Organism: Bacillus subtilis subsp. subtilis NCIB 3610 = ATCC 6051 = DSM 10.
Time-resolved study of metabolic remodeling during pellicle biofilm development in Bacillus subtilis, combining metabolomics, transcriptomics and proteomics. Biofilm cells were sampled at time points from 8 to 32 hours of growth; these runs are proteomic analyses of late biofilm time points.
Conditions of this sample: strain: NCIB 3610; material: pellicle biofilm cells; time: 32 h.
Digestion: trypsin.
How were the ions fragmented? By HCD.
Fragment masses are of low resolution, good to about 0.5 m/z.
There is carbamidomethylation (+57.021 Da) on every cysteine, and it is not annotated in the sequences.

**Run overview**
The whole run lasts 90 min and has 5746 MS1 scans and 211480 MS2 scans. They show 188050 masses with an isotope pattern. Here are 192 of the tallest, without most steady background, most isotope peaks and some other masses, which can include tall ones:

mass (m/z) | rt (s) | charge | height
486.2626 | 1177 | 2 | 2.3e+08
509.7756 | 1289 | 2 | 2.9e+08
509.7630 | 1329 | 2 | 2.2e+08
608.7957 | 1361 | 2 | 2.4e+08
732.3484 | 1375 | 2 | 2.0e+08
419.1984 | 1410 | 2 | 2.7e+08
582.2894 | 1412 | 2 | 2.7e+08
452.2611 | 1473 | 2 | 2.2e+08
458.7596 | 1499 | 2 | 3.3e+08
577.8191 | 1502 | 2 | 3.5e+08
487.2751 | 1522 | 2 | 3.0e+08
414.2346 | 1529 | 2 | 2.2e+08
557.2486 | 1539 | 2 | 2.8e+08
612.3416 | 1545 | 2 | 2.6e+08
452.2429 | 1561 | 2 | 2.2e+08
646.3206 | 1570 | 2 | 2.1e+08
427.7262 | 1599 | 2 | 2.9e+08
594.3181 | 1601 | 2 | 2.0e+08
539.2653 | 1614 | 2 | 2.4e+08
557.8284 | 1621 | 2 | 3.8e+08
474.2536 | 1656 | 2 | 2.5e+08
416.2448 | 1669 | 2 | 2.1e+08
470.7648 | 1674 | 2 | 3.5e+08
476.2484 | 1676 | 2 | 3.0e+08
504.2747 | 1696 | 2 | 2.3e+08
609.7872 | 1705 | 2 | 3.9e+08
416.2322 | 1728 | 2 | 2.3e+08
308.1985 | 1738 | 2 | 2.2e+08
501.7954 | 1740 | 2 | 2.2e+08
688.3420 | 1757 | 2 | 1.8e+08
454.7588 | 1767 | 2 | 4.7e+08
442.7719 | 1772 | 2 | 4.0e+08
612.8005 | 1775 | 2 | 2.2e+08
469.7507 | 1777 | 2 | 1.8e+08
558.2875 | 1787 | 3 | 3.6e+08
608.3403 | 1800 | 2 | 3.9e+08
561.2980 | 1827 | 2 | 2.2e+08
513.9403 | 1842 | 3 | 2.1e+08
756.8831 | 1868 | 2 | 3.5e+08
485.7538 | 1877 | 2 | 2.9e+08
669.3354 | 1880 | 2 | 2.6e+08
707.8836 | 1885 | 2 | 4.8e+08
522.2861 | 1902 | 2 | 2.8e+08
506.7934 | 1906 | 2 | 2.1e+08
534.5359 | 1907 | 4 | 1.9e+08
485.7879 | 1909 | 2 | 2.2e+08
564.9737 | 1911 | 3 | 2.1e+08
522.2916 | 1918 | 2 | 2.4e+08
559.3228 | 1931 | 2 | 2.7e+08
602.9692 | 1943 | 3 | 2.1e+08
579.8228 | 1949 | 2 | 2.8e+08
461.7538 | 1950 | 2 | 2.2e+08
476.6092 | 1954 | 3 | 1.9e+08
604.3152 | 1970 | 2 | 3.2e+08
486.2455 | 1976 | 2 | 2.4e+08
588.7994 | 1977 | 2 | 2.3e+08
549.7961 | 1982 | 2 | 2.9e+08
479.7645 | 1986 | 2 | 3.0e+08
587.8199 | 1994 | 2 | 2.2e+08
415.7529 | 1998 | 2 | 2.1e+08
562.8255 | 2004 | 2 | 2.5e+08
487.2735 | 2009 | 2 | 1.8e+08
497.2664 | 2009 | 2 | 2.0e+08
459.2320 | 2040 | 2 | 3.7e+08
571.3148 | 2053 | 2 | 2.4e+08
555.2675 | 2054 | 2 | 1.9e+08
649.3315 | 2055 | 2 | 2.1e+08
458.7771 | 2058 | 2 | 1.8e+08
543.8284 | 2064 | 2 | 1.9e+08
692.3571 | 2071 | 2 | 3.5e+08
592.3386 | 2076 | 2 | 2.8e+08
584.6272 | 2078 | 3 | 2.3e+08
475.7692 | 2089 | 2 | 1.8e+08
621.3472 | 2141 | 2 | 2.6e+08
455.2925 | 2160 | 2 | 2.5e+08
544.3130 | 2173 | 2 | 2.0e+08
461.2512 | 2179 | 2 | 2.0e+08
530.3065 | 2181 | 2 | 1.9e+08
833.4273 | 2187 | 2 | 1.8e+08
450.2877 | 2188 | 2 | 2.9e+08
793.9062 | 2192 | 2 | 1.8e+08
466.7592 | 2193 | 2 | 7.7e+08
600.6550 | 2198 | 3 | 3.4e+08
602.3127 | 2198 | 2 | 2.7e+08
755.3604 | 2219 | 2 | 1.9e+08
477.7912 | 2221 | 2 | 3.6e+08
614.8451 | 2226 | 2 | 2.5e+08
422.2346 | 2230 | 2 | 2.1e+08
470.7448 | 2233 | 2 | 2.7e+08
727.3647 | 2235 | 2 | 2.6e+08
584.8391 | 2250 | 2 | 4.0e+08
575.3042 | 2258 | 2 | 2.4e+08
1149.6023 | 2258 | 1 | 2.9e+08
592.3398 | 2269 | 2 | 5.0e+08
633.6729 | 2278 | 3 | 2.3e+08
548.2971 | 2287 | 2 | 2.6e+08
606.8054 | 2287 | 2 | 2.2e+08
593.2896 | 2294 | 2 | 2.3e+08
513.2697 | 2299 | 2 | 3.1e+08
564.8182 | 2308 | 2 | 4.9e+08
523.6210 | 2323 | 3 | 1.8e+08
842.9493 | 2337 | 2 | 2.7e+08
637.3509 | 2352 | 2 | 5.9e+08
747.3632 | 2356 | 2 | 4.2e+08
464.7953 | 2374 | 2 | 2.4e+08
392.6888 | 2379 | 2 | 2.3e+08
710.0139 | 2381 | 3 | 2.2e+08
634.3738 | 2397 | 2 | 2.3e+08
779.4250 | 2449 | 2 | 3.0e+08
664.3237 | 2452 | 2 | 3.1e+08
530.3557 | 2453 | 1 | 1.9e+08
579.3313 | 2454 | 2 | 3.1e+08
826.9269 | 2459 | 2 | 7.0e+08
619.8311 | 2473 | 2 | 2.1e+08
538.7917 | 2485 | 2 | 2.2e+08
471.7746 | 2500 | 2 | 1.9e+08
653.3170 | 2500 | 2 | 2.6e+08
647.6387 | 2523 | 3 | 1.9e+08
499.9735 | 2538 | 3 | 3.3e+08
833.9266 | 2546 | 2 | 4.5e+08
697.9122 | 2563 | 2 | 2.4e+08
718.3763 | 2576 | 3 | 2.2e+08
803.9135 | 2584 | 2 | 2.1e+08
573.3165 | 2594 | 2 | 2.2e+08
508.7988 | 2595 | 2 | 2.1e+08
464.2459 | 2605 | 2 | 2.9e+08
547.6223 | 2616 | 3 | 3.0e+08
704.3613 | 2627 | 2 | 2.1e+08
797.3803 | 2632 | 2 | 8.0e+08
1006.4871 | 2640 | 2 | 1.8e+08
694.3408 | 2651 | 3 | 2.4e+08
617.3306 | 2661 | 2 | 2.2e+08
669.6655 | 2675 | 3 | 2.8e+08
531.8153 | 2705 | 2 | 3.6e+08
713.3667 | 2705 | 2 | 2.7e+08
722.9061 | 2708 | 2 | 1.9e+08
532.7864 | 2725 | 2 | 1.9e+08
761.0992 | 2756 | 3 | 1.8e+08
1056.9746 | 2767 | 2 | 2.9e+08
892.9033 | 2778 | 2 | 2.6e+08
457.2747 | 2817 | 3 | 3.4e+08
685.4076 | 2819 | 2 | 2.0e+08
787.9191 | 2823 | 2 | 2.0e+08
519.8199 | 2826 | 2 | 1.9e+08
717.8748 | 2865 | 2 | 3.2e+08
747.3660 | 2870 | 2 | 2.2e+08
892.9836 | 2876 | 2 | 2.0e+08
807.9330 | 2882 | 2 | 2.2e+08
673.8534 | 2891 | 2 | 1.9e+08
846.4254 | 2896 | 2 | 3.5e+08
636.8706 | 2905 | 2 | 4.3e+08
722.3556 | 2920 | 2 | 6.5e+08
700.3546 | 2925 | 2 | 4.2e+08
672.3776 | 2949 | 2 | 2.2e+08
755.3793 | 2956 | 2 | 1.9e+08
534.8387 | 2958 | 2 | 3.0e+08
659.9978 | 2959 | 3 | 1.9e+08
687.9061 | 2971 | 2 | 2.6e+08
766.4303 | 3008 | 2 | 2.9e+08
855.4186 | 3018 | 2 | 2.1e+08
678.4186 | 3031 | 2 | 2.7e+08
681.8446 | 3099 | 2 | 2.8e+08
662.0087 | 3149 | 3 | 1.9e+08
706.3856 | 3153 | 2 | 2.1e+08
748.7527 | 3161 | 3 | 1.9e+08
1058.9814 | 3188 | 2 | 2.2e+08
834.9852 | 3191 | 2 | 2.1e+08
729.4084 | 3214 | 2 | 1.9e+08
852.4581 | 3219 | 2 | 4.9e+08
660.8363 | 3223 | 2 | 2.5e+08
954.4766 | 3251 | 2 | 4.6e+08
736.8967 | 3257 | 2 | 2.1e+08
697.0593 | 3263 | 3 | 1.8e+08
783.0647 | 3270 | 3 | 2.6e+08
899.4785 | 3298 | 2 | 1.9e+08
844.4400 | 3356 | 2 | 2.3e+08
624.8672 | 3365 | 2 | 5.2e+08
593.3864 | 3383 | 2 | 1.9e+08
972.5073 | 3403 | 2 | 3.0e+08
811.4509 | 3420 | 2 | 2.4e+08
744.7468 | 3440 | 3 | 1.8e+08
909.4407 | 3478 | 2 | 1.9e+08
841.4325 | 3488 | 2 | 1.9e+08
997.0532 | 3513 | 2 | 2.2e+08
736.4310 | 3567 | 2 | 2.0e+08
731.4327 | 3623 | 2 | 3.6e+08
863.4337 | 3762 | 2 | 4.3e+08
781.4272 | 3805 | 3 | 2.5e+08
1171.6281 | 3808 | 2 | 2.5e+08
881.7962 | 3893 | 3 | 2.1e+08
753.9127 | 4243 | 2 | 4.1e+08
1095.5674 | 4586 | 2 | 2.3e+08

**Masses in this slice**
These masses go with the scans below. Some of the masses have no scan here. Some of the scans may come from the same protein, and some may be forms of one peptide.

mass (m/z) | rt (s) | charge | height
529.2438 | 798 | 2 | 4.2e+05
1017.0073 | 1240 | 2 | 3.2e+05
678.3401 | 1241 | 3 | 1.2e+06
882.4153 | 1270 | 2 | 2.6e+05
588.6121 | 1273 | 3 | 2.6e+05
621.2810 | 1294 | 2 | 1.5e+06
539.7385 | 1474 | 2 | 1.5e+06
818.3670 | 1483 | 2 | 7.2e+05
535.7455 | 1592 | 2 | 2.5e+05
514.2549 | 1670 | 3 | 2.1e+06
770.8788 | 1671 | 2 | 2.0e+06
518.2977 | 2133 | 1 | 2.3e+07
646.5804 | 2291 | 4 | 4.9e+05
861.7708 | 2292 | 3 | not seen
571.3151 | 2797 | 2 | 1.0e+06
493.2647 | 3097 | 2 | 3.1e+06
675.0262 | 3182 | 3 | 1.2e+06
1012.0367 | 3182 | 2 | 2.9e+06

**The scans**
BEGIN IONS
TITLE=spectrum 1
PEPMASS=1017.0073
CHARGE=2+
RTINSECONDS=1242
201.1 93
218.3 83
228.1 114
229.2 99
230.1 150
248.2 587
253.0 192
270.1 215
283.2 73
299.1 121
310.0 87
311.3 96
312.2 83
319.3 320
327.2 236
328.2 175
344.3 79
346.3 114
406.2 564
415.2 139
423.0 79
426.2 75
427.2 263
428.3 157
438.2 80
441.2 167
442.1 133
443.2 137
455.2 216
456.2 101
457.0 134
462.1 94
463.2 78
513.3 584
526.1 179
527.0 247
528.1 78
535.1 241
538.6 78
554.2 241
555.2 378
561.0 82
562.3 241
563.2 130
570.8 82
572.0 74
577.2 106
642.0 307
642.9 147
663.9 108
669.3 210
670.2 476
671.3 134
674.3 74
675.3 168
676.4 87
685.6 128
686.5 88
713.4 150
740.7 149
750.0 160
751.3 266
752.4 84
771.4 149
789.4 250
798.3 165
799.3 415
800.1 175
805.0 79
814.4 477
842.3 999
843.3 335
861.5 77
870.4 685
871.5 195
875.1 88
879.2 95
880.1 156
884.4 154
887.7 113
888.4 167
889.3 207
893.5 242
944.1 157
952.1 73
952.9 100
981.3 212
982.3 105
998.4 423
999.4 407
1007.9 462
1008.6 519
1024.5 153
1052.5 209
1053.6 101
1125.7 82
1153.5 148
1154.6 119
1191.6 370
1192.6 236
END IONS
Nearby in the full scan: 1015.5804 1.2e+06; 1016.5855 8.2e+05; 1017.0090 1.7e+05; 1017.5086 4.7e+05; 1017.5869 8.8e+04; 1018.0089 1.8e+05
Fragment annotation:
248.2 y(2) +TK
319.3 y(3) +A
406.2 y(4) +S
535.1 y(5) +E
751.3 y(7) +SE
981.3 y(9) +TE
1191.6 y(11) +PI
270.1 b(2) +IR
513.3 b(4) +KD
713.4 b(6) +EA
842.3 b(7) +E
1052.5 b(9) +PI
1153.5 b(10) +T
230.1 y(2)-H2O
253.0 b(2)-NH3
642.0 b(11)^2 or b(5)
814.4 b(14)^2 or a(7)
1007.9 p-H2O^2
752.4 y(7) isotope
843.3 b(7) isotope
982.3 y(9) isotope
1053.6 b(9) isotope
1154.6 b(10) isotope
1192.6 y(11) isotope
Top hit: IRKDEAEPITESEESATK
Posterior probability: 99%
Source protein: Uncharacterized lipoprotein YdeJ (ydeJ, P96667)

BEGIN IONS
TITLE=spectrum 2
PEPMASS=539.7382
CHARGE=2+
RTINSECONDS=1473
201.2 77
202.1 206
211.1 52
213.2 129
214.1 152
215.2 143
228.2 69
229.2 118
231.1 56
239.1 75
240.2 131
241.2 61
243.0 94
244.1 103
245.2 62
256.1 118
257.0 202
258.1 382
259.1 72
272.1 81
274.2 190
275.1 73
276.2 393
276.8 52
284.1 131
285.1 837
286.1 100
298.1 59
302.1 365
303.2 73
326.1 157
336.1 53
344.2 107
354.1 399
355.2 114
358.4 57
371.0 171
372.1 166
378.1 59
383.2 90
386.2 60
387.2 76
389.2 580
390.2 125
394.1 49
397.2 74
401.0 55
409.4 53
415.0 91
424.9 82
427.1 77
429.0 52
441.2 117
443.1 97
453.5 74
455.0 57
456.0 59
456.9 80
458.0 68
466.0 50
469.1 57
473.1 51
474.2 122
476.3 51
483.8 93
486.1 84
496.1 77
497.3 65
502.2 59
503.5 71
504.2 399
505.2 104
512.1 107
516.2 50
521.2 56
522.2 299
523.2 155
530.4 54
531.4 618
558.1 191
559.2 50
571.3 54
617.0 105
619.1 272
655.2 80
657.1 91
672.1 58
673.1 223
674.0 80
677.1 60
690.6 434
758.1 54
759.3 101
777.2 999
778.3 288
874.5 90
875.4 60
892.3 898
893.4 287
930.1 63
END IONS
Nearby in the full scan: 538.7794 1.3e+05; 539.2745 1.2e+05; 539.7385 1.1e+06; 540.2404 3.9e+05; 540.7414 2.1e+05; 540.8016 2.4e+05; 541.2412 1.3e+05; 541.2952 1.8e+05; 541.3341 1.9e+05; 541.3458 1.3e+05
Fragment annotation:
276.2 y(2) +EK
504.2 y(4) +DI
619.1 y(5) +D
690.6 y(6) +A
777.2 y(7) +S
892.3 y(8) +D
302.1 b(2) +WD
759.3 y(7)-H2O
284.1 b(2)-H2O
371.0 b(3)-H2O
274.2 a(2)
389.2 y(3) or b(3)
505.2 y(4) isotope
778.3 y(7) isotope
893.4 y(8) isotope
Top hit: WDSADDIEK
Posterior probability: 99%
Source protein: Uncharacterized lipoprotein YdeJ (ydeJ, P96667)

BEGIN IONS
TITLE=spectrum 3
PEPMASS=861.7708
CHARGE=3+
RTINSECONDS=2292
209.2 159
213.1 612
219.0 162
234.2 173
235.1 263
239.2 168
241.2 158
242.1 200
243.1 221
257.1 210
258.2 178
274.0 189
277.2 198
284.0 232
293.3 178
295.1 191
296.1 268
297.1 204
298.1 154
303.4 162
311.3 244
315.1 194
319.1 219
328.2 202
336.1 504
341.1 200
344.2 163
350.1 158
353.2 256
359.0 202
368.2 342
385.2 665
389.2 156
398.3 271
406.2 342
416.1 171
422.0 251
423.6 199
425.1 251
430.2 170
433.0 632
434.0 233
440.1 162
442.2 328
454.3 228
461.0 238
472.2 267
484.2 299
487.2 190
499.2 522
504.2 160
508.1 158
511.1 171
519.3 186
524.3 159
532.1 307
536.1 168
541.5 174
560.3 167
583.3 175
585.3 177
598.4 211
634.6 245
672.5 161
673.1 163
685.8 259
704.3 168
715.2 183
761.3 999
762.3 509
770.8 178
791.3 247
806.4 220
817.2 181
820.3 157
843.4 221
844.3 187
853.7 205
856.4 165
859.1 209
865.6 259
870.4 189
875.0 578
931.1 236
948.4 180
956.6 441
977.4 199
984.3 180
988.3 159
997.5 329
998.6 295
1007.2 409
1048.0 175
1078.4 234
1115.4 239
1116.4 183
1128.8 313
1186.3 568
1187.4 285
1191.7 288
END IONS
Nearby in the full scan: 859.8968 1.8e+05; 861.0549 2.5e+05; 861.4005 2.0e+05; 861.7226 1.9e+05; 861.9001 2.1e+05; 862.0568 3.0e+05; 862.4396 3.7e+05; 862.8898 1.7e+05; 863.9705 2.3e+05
Fragment annotation:
484.2 y(4)
598.4 y(5) +N
761.3 y(6) +Y
997.5 y(8) +HV
499.2 y(8)^2
806.4 y(15)^2
875.0 y(16)^2 +H
956.6 y(17)^2 +Y
1007.2 y(18)^2 +T
1128.8 y(21)^2 +GSV
1186.3 y(22)^2 +D
213.1 b(2) +LV
472.2 b(5) +DGS
368.2 y(3)-NH3
843.4 y(7)-NH3
385.2 y(3) or b(4)
762.3 y(6) isotope
Top hit: LVDGSVTYHGNGDGTIHVYNVPLR
Posterior probability: 99%
Source protein: Uncharacterized lipoprotein YdeJ (ydeJ, P96667)

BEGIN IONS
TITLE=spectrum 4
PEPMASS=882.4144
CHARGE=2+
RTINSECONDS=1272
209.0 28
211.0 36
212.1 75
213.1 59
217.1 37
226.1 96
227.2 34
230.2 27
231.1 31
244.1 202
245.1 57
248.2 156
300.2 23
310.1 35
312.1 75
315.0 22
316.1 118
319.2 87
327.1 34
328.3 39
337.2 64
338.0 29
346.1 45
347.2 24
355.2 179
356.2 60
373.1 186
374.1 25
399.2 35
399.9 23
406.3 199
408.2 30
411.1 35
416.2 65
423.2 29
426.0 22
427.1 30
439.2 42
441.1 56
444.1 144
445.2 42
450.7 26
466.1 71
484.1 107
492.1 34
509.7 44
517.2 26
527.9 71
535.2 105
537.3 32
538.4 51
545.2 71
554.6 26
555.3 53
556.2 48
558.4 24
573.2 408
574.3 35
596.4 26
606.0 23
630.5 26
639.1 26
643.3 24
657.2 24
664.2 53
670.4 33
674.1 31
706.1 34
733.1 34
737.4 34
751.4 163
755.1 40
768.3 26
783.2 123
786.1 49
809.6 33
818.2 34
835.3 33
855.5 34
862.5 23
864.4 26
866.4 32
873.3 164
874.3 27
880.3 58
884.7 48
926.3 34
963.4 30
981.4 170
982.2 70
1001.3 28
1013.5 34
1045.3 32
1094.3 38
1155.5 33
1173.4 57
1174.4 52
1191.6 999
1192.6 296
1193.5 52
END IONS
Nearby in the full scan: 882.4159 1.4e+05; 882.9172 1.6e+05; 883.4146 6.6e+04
Relative to scan 1, this peptide measures about 269.19 Da lighter. Shared peaks include scan 1's y(2), y(3), y(4), y(5), y(7), y(9) and y(11). Moved by the same mass: that scan's b(4) to 244.1 (b(2) here), b(6) to 444.1 (b(4) here), b(7) to 573.2 (b(5) here), b(9) to 783.2 (b(7) here).
Fragment annotation:
248.2 y(2) +TK
319.2 y(3) +A
406.3 y(4) +S
535.2 y(5) +E
664.2 y(6) +E
751.4 y(7) +S
880.3 y(8) +E
981.4 y(9) +T
1191.6 y(11) +PI
244.1 b(2) +KD
373.1 b(3) +E
444.1 b(4) +A
573.2 b(5) +E
670.4 b(6) +P
783.2 b(7) +I
1013.5 b(9) +TE
230.2 y(2)-H2O
231.1 y(2)-NH3
963.4 y(9)-H2O
226.1 b(2)-H2O
355.2 b(3)-H2O
427.1 b(4)-NH3
555.3 b(5)-H2O
866.4 b(8)-H2O
416.2 a(4)
545.2 a(5)
873.3 p-H2O^2
374.1 b(3) isotope
445.2 b(4) isotope
574.3 b(5) isotope
982.2 y(9) isotope
1192.6 y(11) isotope
Top hit: KDEAEPITESEESATK
Posterior probability: 99%
Source protein: Uncharacterized lipoprotein YdeJ (ydeJ, P96667)

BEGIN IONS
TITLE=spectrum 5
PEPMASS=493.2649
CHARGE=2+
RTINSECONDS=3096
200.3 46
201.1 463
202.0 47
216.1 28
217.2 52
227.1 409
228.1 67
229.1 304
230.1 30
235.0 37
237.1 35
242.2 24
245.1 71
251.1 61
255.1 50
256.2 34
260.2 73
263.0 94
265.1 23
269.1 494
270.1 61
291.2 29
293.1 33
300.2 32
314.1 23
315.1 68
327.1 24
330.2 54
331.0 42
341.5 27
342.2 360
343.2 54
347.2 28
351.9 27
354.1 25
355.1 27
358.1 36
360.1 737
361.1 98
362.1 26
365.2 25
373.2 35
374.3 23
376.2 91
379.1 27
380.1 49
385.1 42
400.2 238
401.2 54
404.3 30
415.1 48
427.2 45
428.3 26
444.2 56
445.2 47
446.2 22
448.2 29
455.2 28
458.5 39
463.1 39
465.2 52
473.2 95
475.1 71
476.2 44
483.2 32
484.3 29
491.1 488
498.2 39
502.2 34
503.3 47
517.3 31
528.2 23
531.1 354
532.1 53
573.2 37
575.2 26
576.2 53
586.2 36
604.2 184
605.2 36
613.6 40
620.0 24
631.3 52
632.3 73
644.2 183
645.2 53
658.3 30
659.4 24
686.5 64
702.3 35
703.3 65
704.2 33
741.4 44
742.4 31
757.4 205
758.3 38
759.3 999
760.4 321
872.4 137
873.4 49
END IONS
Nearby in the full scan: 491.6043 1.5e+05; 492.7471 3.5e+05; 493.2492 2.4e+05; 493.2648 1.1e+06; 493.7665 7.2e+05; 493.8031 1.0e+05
Fragment annotation:
269.1 y(2) +IH
400.2 y(3) +M
531.1 y(4) +M
644.2 y(5) +I
759.3 y(6) +D
872.4 y(7) +I
227.1 b(2) +LI
342.2 b(3) +D
455.2 b(4) +I
251.1 y(2)-H2O
314.1 a(3)
401.2 y(3) isotope
532.1 y(4) isotope
645.2 y(5) isotope
760.4 y(6) isotope
873.4 y(7) isotope
Top hit: LIDIMMIH
Posterior probability: 99%
Source protein: Uncharacterized lipoprotein YdeJ (ydeJ, P96667)

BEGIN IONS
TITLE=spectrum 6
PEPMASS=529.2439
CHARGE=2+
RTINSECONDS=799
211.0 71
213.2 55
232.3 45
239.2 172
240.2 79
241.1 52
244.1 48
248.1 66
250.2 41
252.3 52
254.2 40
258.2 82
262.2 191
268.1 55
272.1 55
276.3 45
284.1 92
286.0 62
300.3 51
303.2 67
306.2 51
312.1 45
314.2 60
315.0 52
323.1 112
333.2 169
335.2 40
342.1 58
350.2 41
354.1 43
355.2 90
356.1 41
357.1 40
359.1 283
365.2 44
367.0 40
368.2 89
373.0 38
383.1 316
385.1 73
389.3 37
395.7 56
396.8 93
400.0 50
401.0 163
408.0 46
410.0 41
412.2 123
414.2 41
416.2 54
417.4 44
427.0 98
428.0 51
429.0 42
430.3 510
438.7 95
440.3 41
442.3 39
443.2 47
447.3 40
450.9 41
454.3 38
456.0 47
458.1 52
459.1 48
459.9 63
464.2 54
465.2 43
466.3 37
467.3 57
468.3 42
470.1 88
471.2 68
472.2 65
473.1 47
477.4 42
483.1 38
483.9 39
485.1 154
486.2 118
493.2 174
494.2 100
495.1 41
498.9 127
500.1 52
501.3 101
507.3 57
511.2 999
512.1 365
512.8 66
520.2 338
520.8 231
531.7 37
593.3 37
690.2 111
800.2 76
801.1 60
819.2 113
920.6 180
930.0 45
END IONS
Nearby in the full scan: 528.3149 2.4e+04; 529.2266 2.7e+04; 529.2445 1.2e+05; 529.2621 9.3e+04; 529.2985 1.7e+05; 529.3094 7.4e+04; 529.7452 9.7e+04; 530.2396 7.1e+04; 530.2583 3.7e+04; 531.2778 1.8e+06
Fragment annotation:
248.1 y(2) +TK
335.2 y(3) +S
464.2 y(4) +E
593.3 y(5) +E
690.2 y(6) +P
819.2 y(7) +E
920.6 y(8) +T
239.2 b(2) +HT
368.2 b(3) +E
350.2 b(3)-H2O
520.2 p-H2O^2
Top hit: HTEPEESTK
Posterior probability: 99%
Source protein: Uncharacterized lipoprotein YdeJ (ydeJ, P96667)

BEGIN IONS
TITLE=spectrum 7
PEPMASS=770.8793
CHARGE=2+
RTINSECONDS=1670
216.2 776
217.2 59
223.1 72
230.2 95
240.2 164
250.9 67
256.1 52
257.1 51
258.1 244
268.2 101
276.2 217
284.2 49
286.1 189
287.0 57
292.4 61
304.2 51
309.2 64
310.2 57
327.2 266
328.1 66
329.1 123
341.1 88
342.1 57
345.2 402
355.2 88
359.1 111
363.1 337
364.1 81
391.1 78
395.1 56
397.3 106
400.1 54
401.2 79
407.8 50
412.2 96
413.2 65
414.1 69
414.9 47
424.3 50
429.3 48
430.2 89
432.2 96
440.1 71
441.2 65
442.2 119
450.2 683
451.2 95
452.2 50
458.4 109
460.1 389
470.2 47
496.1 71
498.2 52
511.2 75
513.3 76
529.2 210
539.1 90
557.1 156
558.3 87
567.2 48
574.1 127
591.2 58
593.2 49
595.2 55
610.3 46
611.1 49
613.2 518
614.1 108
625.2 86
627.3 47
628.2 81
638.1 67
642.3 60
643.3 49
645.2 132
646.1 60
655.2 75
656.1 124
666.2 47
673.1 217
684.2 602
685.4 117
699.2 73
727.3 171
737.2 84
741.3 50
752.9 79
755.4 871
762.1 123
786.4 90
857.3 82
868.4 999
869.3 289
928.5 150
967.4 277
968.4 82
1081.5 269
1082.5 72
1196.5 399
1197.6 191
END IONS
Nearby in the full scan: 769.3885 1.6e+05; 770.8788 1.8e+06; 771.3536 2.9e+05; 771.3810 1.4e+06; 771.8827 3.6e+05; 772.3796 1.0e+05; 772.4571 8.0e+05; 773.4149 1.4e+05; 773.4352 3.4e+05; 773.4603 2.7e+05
Fragment annotation:
276.2 y(2) +EK
363.1 y(3) +S
450.2 y(4) +S
613.2 y(5) +Y
684.2 y(6) +A
755.4 y(7) +A
868.4 y(8) +L
967.4 y(9) +V
1081.5 y(10) +N
1196.5 y(11) +D
727.3 y(13)^2 +KE
216.2 b(2) +SK
345.2 b(3) +E
460.1 b(4) +D
574.1 b(5) +N
673.1 b(6) +V
786.4 b(7) +L
857.3 b(8) +A
928.5 b(9) +A
258.1 y(2)-H2O
595.2 y(5)-H2O
666.2 y(6)-H2O
327.2 b(3)-H2O
442.2 b(4)-H2O
557.1 b(5)-NH3
655.2 b(6)-H2O
656.1 b(6)-NH3
645.2 a(6)
432.2 a(4) or y(4)-H2O
364.1 y(3) isotope
451.2 y(4) isotope
614.1 y(5) isotope
685.4 y(6) isotope
869.3 y(8) isotope
968.4 y(9) isotope
1082.5 y(10) isotope
1197.6 y(11) isotope
Top hit: SKEDNVLAAYSSEK
Posterior probability: 99%
Source protein: Uncharacterized lipoprotein YdeJ (ydeJ, P96667)

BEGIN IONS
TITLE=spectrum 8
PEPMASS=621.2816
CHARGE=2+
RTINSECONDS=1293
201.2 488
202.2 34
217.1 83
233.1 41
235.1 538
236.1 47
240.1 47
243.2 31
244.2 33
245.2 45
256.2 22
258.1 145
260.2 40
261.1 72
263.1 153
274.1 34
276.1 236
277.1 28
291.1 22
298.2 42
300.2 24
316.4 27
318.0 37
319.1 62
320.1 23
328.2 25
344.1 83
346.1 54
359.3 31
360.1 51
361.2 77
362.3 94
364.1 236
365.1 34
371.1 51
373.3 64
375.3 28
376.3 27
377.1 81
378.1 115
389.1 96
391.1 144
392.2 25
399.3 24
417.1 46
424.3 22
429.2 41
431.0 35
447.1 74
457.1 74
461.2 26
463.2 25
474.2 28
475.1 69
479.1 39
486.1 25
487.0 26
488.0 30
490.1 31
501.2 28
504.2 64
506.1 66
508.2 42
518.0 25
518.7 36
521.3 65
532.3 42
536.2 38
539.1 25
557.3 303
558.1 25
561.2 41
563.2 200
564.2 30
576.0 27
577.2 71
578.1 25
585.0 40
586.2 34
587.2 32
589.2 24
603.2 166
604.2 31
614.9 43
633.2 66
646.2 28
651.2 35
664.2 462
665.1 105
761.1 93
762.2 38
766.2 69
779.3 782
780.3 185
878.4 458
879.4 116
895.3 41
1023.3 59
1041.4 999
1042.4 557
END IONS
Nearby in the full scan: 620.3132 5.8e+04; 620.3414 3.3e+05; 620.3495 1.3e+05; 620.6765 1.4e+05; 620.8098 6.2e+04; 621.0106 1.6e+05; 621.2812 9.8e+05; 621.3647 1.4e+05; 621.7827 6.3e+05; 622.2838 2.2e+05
Fragment annotation:
276.1 y(2) +EK
391.1 y(3) +D
506.1 y(4) +D
563.2 y(5) +G
664.2 y(6) +T
779.3 y(7) +D
878.4 y(8) +V
1041.4 y(9) +Y
201.2 b(2) +TV
364.1 b(3) +Y
463.2 b(4) +V
258.1 y(2)-H2O
646.2 y(6)-H2O
1023.3 y(9)-H2O
346.1 b(3)-H2O
365.1 b(3) isotope
392.2 y(3) isotope
564.2 y(5) isotope
665.1 y(6) isotope
780.3 y(7) isotope
879.4 y(8) isotope
1042.4 y(9) isotope
Top hit: TVYVDTGDDEK
Posterior probability: 99%
Source protein: Uncharacterized lipoprotein YdeJ (ydeJ, P96667)

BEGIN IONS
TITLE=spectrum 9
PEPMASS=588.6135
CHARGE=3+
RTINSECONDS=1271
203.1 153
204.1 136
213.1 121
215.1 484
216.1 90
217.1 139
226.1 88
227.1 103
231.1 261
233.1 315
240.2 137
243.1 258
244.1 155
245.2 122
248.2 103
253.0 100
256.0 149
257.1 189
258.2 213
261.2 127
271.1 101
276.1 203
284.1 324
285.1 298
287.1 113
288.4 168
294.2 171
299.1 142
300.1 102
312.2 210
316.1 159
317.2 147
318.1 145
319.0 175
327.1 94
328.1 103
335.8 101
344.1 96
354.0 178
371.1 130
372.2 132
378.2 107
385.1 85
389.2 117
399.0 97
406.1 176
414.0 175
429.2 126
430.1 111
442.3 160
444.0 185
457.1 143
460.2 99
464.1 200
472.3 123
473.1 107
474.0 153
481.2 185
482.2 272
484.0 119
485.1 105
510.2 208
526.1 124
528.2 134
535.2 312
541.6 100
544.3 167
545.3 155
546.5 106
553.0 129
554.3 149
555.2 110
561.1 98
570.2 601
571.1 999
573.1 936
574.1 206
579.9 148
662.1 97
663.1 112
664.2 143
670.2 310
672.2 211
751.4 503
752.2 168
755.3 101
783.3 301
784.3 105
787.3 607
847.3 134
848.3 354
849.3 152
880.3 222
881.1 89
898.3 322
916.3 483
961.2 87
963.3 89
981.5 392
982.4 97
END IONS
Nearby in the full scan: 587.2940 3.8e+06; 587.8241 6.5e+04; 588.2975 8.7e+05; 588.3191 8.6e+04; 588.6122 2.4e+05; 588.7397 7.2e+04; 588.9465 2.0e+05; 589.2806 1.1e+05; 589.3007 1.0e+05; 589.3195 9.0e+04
Same neutral mass as scan 4, in a different charge state and at about the same time. Shared peaks include that scan's b(7), y(3), y(4), y(5), y(6), y(7), y(8) and y(9).
Fragment annotation:
319.0 y(3) +ATK
406.1 y(4) +S
535.2 y(5) +E
664.2 y(6) +E
751.4 y(7) +S
880.3 y(8) +E
981.5 y(9) +T
573.1 b(5)
287.1 b(5)^2
670.2 b(6) +P
783.3 b(7) +I
226.1 b(2)-H2O
574.1 b(5) isotope
752.2 y(7) isotope
784.3 b(7) isotope
881.1 y(8) isotope
982.4 y(9) isotope
Top hit: KDEAEPITESEESATK
Posterior probability: 99%
Source protein: Uncharacterized lipoprotein YdeJ (ydeJ, P96667)

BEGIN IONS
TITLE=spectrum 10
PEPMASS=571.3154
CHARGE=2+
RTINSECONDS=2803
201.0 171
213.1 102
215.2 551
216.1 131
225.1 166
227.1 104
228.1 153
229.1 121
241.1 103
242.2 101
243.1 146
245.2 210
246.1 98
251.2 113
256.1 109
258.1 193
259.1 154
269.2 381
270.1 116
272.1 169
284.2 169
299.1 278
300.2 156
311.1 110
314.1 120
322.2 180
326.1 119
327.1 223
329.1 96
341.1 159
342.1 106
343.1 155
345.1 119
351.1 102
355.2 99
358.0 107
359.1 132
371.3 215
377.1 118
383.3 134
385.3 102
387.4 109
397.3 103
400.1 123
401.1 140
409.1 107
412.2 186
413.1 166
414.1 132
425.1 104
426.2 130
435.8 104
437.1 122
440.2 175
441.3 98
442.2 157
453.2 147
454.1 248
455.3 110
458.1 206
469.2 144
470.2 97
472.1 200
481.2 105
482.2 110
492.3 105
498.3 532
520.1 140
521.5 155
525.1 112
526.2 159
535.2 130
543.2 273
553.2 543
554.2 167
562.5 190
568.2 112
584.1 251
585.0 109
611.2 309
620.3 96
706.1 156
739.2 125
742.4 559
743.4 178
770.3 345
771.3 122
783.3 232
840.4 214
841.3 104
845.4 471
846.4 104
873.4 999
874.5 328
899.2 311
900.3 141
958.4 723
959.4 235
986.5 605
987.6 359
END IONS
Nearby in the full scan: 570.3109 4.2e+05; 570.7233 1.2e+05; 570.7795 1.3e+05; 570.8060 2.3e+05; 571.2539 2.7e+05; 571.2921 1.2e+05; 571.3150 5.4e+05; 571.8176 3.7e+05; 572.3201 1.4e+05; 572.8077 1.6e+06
Compared with scan 5, the neutral mass is about 156.10 Da heavier. Recurring here: that scan's y(2) and y(3). Shifted by that mass: that scan's b(2) to 383.3 (b(3) here), b(3) to 498.3 (b(4) here), b(4) to 611.2 (b(5) here).
Fragment annotation:
269.2 y(2) +IH
400.1 y(3) +M
383.3 b(3) +RLI
498.3 b(4) +D
611.2 b(5) +I
742.4 b(6) +M
873.4 b(7) +M
986.5 b(8) +I
355.2 a(3)
562.5 p-H2O^2
743.4 b(6) isotope
874.5 b(7) isotope
987.6 b(8) isotope
Top hit: RLIDIMMIH
Posterior probability: 99%
Source protein: Uncharacterized lipoprotein YdeJ (ydeJ, P96667)

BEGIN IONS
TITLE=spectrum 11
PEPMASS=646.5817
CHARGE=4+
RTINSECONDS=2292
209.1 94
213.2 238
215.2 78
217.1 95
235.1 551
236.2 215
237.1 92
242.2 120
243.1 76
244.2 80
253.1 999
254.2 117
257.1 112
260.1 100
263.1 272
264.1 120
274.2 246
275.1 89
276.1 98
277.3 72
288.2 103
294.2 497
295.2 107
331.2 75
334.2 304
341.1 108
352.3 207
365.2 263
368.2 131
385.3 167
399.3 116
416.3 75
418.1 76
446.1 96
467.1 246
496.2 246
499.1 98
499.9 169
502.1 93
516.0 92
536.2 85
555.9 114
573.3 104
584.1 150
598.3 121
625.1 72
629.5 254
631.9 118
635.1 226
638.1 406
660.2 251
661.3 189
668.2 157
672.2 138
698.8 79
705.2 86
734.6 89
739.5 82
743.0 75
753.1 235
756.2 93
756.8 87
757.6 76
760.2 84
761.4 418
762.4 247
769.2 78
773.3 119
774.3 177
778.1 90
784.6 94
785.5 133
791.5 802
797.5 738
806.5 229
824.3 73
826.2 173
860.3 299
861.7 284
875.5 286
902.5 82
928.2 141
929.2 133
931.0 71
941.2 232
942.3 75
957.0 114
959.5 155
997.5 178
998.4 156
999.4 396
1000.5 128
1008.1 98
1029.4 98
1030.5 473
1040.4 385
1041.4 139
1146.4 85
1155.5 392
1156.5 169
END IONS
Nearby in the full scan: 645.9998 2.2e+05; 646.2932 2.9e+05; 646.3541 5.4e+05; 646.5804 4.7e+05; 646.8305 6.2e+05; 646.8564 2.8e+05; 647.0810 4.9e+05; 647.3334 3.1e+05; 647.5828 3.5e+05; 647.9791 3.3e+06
The same neutral mass as scan 3, in a different charge state and at about the same time. Recurring here: scan 3's b(2), y(5), y(6), y(8) and y(15)^2.
Fragment annotation:
288.2 y(2) +LR
598.3 y(5) +NVP
761.4 y(6) +Y
860.3 y(7) +V
997.5 y(8) +H
778.1 y(14)^2
806.5 y(15)^2 +G
638.1 y(17)^3 +YH
824.3 y(23)^3
213.2 b(2) +LV
672.2 b(7)
1029.4 b(10) +YHG
385.3 y(3) or b(4)
762.4 y(6) isotope
Top hit: LVDGSVTYHGNGDGTIHVYNVPLR
Posterior probability: 99%
Source protein: Uncharacterized lipoprotein YdeJ (ydeJ, P96667)

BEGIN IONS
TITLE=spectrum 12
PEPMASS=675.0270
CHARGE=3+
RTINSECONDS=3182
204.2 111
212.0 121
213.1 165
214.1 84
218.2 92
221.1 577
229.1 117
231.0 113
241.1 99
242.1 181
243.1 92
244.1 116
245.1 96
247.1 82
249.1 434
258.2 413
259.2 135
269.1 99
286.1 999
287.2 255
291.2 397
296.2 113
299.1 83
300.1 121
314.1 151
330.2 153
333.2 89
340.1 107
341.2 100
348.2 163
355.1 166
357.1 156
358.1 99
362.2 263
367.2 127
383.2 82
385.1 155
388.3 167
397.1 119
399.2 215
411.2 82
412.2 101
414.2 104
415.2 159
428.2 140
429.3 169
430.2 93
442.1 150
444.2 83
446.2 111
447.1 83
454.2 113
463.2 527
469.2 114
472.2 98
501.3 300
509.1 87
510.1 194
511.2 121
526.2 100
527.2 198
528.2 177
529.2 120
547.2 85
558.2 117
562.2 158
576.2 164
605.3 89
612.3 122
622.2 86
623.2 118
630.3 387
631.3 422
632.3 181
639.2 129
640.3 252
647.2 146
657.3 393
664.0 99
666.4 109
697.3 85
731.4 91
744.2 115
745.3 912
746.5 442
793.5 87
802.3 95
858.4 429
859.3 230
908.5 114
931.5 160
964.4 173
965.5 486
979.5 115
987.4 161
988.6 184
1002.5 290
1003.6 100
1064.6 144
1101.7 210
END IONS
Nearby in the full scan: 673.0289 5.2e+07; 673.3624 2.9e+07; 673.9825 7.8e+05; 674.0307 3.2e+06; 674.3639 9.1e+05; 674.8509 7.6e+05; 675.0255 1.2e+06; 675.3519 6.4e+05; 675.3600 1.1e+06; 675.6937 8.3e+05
Fragment annotation:
388.3 y(3) +NVR
501.3 y(4) +L
630.3 y(5) +E
745.3 y(6) +D
858.4 y(7) +I
987.4 y(8) +E
558.2 y(9)^2 +Q
664.0 y(11)^2 +PN
286.1 b(2) +VW
399.2 b(3) +L
527.2 b(4) +Q
640.3 b(5) +L
908.5 b(8) +GPN
258.2 a(2)
612.3 y(5)-H2O or a(5)
697.3 b(6) or b(12)^2
746.5 y(6) isotope
859.3 y(7) isotope
Top hit: VWLQLGPNQEIDELNVR
Posterior probability: 99%
Source protein: Uncharacterized lipoprotein YdeJ (ydeJ, P96667)

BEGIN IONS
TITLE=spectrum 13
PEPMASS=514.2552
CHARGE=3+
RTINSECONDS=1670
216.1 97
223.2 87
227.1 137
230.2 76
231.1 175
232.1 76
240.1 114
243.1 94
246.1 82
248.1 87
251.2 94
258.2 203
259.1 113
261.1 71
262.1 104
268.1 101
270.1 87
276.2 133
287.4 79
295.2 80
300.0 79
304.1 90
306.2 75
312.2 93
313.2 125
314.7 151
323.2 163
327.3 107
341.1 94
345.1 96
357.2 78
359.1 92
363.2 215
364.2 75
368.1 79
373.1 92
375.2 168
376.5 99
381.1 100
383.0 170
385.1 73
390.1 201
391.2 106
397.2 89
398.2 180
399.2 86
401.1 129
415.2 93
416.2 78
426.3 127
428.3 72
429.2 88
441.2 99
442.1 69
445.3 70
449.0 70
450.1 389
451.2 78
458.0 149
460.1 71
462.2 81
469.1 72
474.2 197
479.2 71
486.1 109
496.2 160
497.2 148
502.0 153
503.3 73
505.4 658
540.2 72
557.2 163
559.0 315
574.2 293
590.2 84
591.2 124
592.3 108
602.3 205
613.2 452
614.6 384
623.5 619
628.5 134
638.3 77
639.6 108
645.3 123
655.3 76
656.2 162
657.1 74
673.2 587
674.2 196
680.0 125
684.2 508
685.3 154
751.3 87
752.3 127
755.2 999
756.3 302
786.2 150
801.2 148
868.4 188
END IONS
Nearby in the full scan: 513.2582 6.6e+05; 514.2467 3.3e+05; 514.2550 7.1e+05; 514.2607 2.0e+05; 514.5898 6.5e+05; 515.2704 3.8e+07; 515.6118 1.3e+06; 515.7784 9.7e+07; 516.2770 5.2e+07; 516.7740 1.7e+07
Same neutral mass as scan 7, in a different charge state and at about the same time. The peaks in common include that scan's b(5), b(6), y(3), y(4), y(5), y(6), y(7) and y(8).
Fragment annotation:
363.2 y(3) +SEK
450.1 y(4) +S
613.2 y(5) +Y
684.2 y(6) +A
755.2 y(7) +A
868.4 y(8) +L
216.1 b(2) +SK
345.1 b(3) +E
460.1 b(4) +D
574.2 b(5) +N
673.2 b(6) +V
429.2 b(8)^2 +LA
655.3 b(6)-H2O
364.2 y(3) isotope
451.2 y(4) isotope
674.2 b(6) isotope
685.3 y(6) isotope
756.3 y(7) isotope
Top hit: SKEDNVLAAYSSEK
Posterior probability: 99%
Source protein: Uncharacterized lipoprotein YdeJ (ydeJ, P96667)

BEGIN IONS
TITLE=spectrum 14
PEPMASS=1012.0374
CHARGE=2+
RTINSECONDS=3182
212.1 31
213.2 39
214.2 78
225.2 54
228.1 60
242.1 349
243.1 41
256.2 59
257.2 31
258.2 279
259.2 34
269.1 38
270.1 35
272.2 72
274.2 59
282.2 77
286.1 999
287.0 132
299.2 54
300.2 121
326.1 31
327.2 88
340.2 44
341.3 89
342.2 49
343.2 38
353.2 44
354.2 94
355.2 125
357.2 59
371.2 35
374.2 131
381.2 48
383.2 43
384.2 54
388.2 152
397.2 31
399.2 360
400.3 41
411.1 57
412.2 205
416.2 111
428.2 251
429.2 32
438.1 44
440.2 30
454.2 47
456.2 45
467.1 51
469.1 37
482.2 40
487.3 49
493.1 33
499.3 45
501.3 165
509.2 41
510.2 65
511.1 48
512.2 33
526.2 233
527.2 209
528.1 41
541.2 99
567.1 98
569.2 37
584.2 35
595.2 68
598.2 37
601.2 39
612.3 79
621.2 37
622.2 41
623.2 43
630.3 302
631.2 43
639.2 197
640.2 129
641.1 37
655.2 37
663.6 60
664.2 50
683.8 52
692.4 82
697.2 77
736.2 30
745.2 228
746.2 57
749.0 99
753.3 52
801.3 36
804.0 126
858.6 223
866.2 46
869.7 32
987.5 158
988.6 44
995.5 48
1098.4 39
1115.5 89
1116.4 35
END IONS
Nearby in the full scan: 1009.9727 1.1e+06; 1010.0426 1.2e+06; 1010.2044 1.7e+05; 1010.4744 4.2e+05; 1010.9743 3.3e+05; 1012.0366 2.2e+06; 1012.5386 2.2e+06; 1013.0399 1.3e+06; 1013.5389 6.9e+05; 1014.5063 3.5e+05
Same neutral mass as scan 12, at another charge and at about the same time. Shared peaks include that scan's b(2), b(3), y(3), y(4), y(5), y(6), y(7) and y(8).
Fragment annotation:
274.2 y(2) +VR
388.2 y(3) +N
501.3 y(4) +L
630.3 y(5) +E
745.2 y(6) +D
858.6 y(7) +I
987.5 y(8) +E
1115.5 y(9) +Q
692.4 y(12)^2 +GPN
749.0 y(13)^2 +L
286.1 b(2) +VW
399.2 b(3) +L
256.2 y(2)-H2O
804.0 y(14)-H2O^2
381.2 b(3)-H2O
509.2 b(4)-H2O
510.2 b(4)-NH3
258.2 a(2)
499.3 a(4)
400.3 b(3) isotope
631.2 y(5) isotope
746.2 y(6) isotope
988.6 y(8) isotope
1116.4 y(9) isotope
Top hit: VWLQLGPNQEIDELNVR
Posterior probability: 99%
Source protein: Uncharacterized lipoprotein YdeJ (ydeJ, P96667)

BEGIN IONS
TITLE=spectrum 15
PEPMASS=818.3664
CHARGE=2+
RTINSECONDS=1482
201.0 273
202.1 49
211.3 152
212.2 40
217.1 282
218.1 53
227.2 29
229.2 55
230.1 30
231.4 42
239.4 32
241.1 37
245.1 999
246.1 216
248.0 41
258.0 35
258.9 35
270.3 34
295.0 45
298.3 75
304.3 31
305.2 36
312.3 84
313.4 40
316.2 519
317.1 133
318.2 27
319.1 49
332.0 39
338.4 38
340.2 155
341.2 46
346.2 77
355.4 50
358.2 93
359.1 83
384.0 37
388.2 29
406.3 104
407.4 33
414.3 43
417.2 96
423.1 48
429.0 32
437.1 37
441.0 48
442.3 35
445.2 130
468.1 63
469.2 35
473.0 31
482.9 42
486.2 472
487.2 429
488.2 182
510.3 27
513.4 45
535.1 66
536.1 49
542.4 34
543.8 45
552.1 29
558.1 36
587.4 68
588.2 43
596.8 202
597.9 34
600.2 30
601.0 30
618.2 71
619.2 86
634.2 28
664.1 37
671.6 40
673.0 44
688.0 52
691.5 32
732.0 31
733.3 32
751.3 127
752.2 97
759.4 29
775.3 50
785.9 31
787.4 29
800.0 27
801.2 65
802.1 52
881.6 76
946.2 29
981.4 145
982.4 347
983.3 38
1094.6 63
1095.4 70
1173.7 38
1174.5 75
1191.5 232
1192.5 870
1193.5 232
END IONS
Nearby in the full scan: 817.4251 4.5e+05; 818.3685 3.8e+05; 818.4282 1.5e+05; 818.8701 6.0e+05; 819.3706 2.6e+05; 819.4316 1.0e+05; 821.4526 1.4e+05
Compared with scan 4, this peptide measures about 128.10 Da lighter. The peaks in common include scan 4's y(2), y(3), y(4), y(5), y(7), y(9) and y(11). Shifted by that mass: scan 4's b(3) to 245.1 (b(2) here), b(4) to 316.2 (b(3) here), b(5) to 445.2 (b(4) here).
Fragment annotation:
248.0 y(2) +TK
319.1 y(3) +A
406.3 y(4) +S
535.1 y(5) +E
751.3 y(7) +SE
981.4 y(9) +TE
1094.6 y(10) +I
1191.5 y(11) +P
596.8 y(11)^2
245.1 b(2) +DE
316.2 b(3) +A
445.2 b(4) +E
388.2 y(4)-H2O
733.3 y(7)-H2O
227.2 b(2)-H2O
217.1 a(2)
417.2 a(4)
407.4 y(4) isotope
Top hit: DEAEPITESEESATK
Posterior probability: 99%
Source protein: Uncharacterized lipoprotein YdeJ (ydeJ, P96667)

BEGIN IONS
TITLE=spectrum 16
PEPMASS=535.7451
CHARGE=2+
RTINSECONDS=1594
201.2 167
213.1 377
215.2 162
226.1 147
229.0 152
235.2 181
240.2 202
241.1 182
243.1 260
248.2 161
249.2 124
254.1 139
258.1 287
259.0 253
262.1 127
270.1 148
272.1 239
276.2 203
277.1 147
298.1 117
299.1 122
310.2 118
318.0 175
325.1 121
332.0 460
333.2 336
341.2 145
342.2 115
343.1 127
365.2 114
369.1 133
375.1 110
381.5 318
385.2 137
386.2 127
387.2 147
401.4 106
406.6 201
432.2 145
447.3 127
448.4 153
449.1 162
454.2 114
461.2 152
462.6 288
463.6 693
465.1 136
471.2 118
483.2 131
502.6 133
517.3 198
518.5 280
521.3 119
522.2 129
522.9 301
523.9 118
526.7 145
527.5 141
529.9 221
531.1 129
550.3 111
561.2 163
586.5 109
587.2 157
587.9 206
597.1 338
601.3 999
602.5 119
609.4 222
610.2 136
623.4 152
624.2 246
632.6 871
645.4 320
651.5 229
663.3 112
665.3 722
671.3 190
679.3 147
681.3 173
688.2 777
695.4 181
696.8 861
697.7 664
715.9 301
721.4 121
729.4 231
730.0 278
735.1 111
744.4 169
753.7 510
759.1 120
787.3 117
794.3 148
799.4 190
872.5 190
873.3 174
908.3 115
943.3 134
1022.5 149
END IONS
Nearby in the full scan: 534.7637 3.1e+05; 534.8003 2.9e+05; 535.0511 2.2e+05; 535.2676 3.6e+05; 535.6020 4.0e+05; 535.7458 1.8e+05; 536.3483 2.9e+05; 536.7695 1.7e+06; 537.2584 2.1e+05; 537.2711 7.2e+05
Fragment annotation: no ion series assigned
Top hit: no peptide assigned

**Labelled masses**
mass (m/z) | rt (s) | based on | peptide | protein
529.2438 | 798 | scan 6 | HTEPEESTK | ydeJ
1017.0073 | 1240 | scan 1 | IRKDEAEPITESEESATK | ydeJ
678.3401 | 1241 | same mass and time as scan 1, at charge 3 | IRKDEAEPITESEESATK | ydeJ
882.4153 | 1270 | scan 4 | KDEAEPITESEESATK | ydeJ
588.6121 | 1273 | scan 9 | KDEAEPITESEESATK | ydeJ
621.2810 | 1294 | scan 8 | TVYVDTGDDEK | ydeJ
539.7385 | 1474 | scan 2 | WDSADDIEK | ydeJ
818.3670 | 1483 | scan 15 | DEAEPITESEESATK | ydeJ
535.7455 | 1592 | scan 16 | no label | -
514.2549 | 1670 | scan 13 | SKEDNVLAAYSSEK | ydeJ
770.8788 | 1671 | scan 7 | SKEDNVLAAYSSEK | ydeJ
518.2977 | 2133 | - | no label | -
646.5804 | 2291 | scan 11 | LVDGSVTYHGNGDGTIHVYNVPLR | ydeJ
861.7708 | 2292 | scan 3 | LVDGSVTYHGNGDGTIHVYNVPLR | ydeJ
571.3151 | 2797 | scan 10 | RLIDIMMIH | ydeJ
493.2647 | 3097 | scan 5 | LIDIMMIH | ydeJ
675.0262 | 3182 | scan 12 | VWLQLGPNQEIDELNVR | ydeJ
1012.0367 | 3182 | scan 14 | VWLQLGPNQEIDELNVR | ydeJ

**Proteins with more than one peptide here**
- Scans 1, 2, 3, 4, 5, 6, 7, 8, 9, 10, 11, 12, 13, 14 and 15: 11 peptides of Uncharacterized lipoprotein YdeJ (ydeJ, P96667). These scans cover residues 47-73, 85-98, 104-120, 150-182, 198-208 and 211-219 of its 219 residues.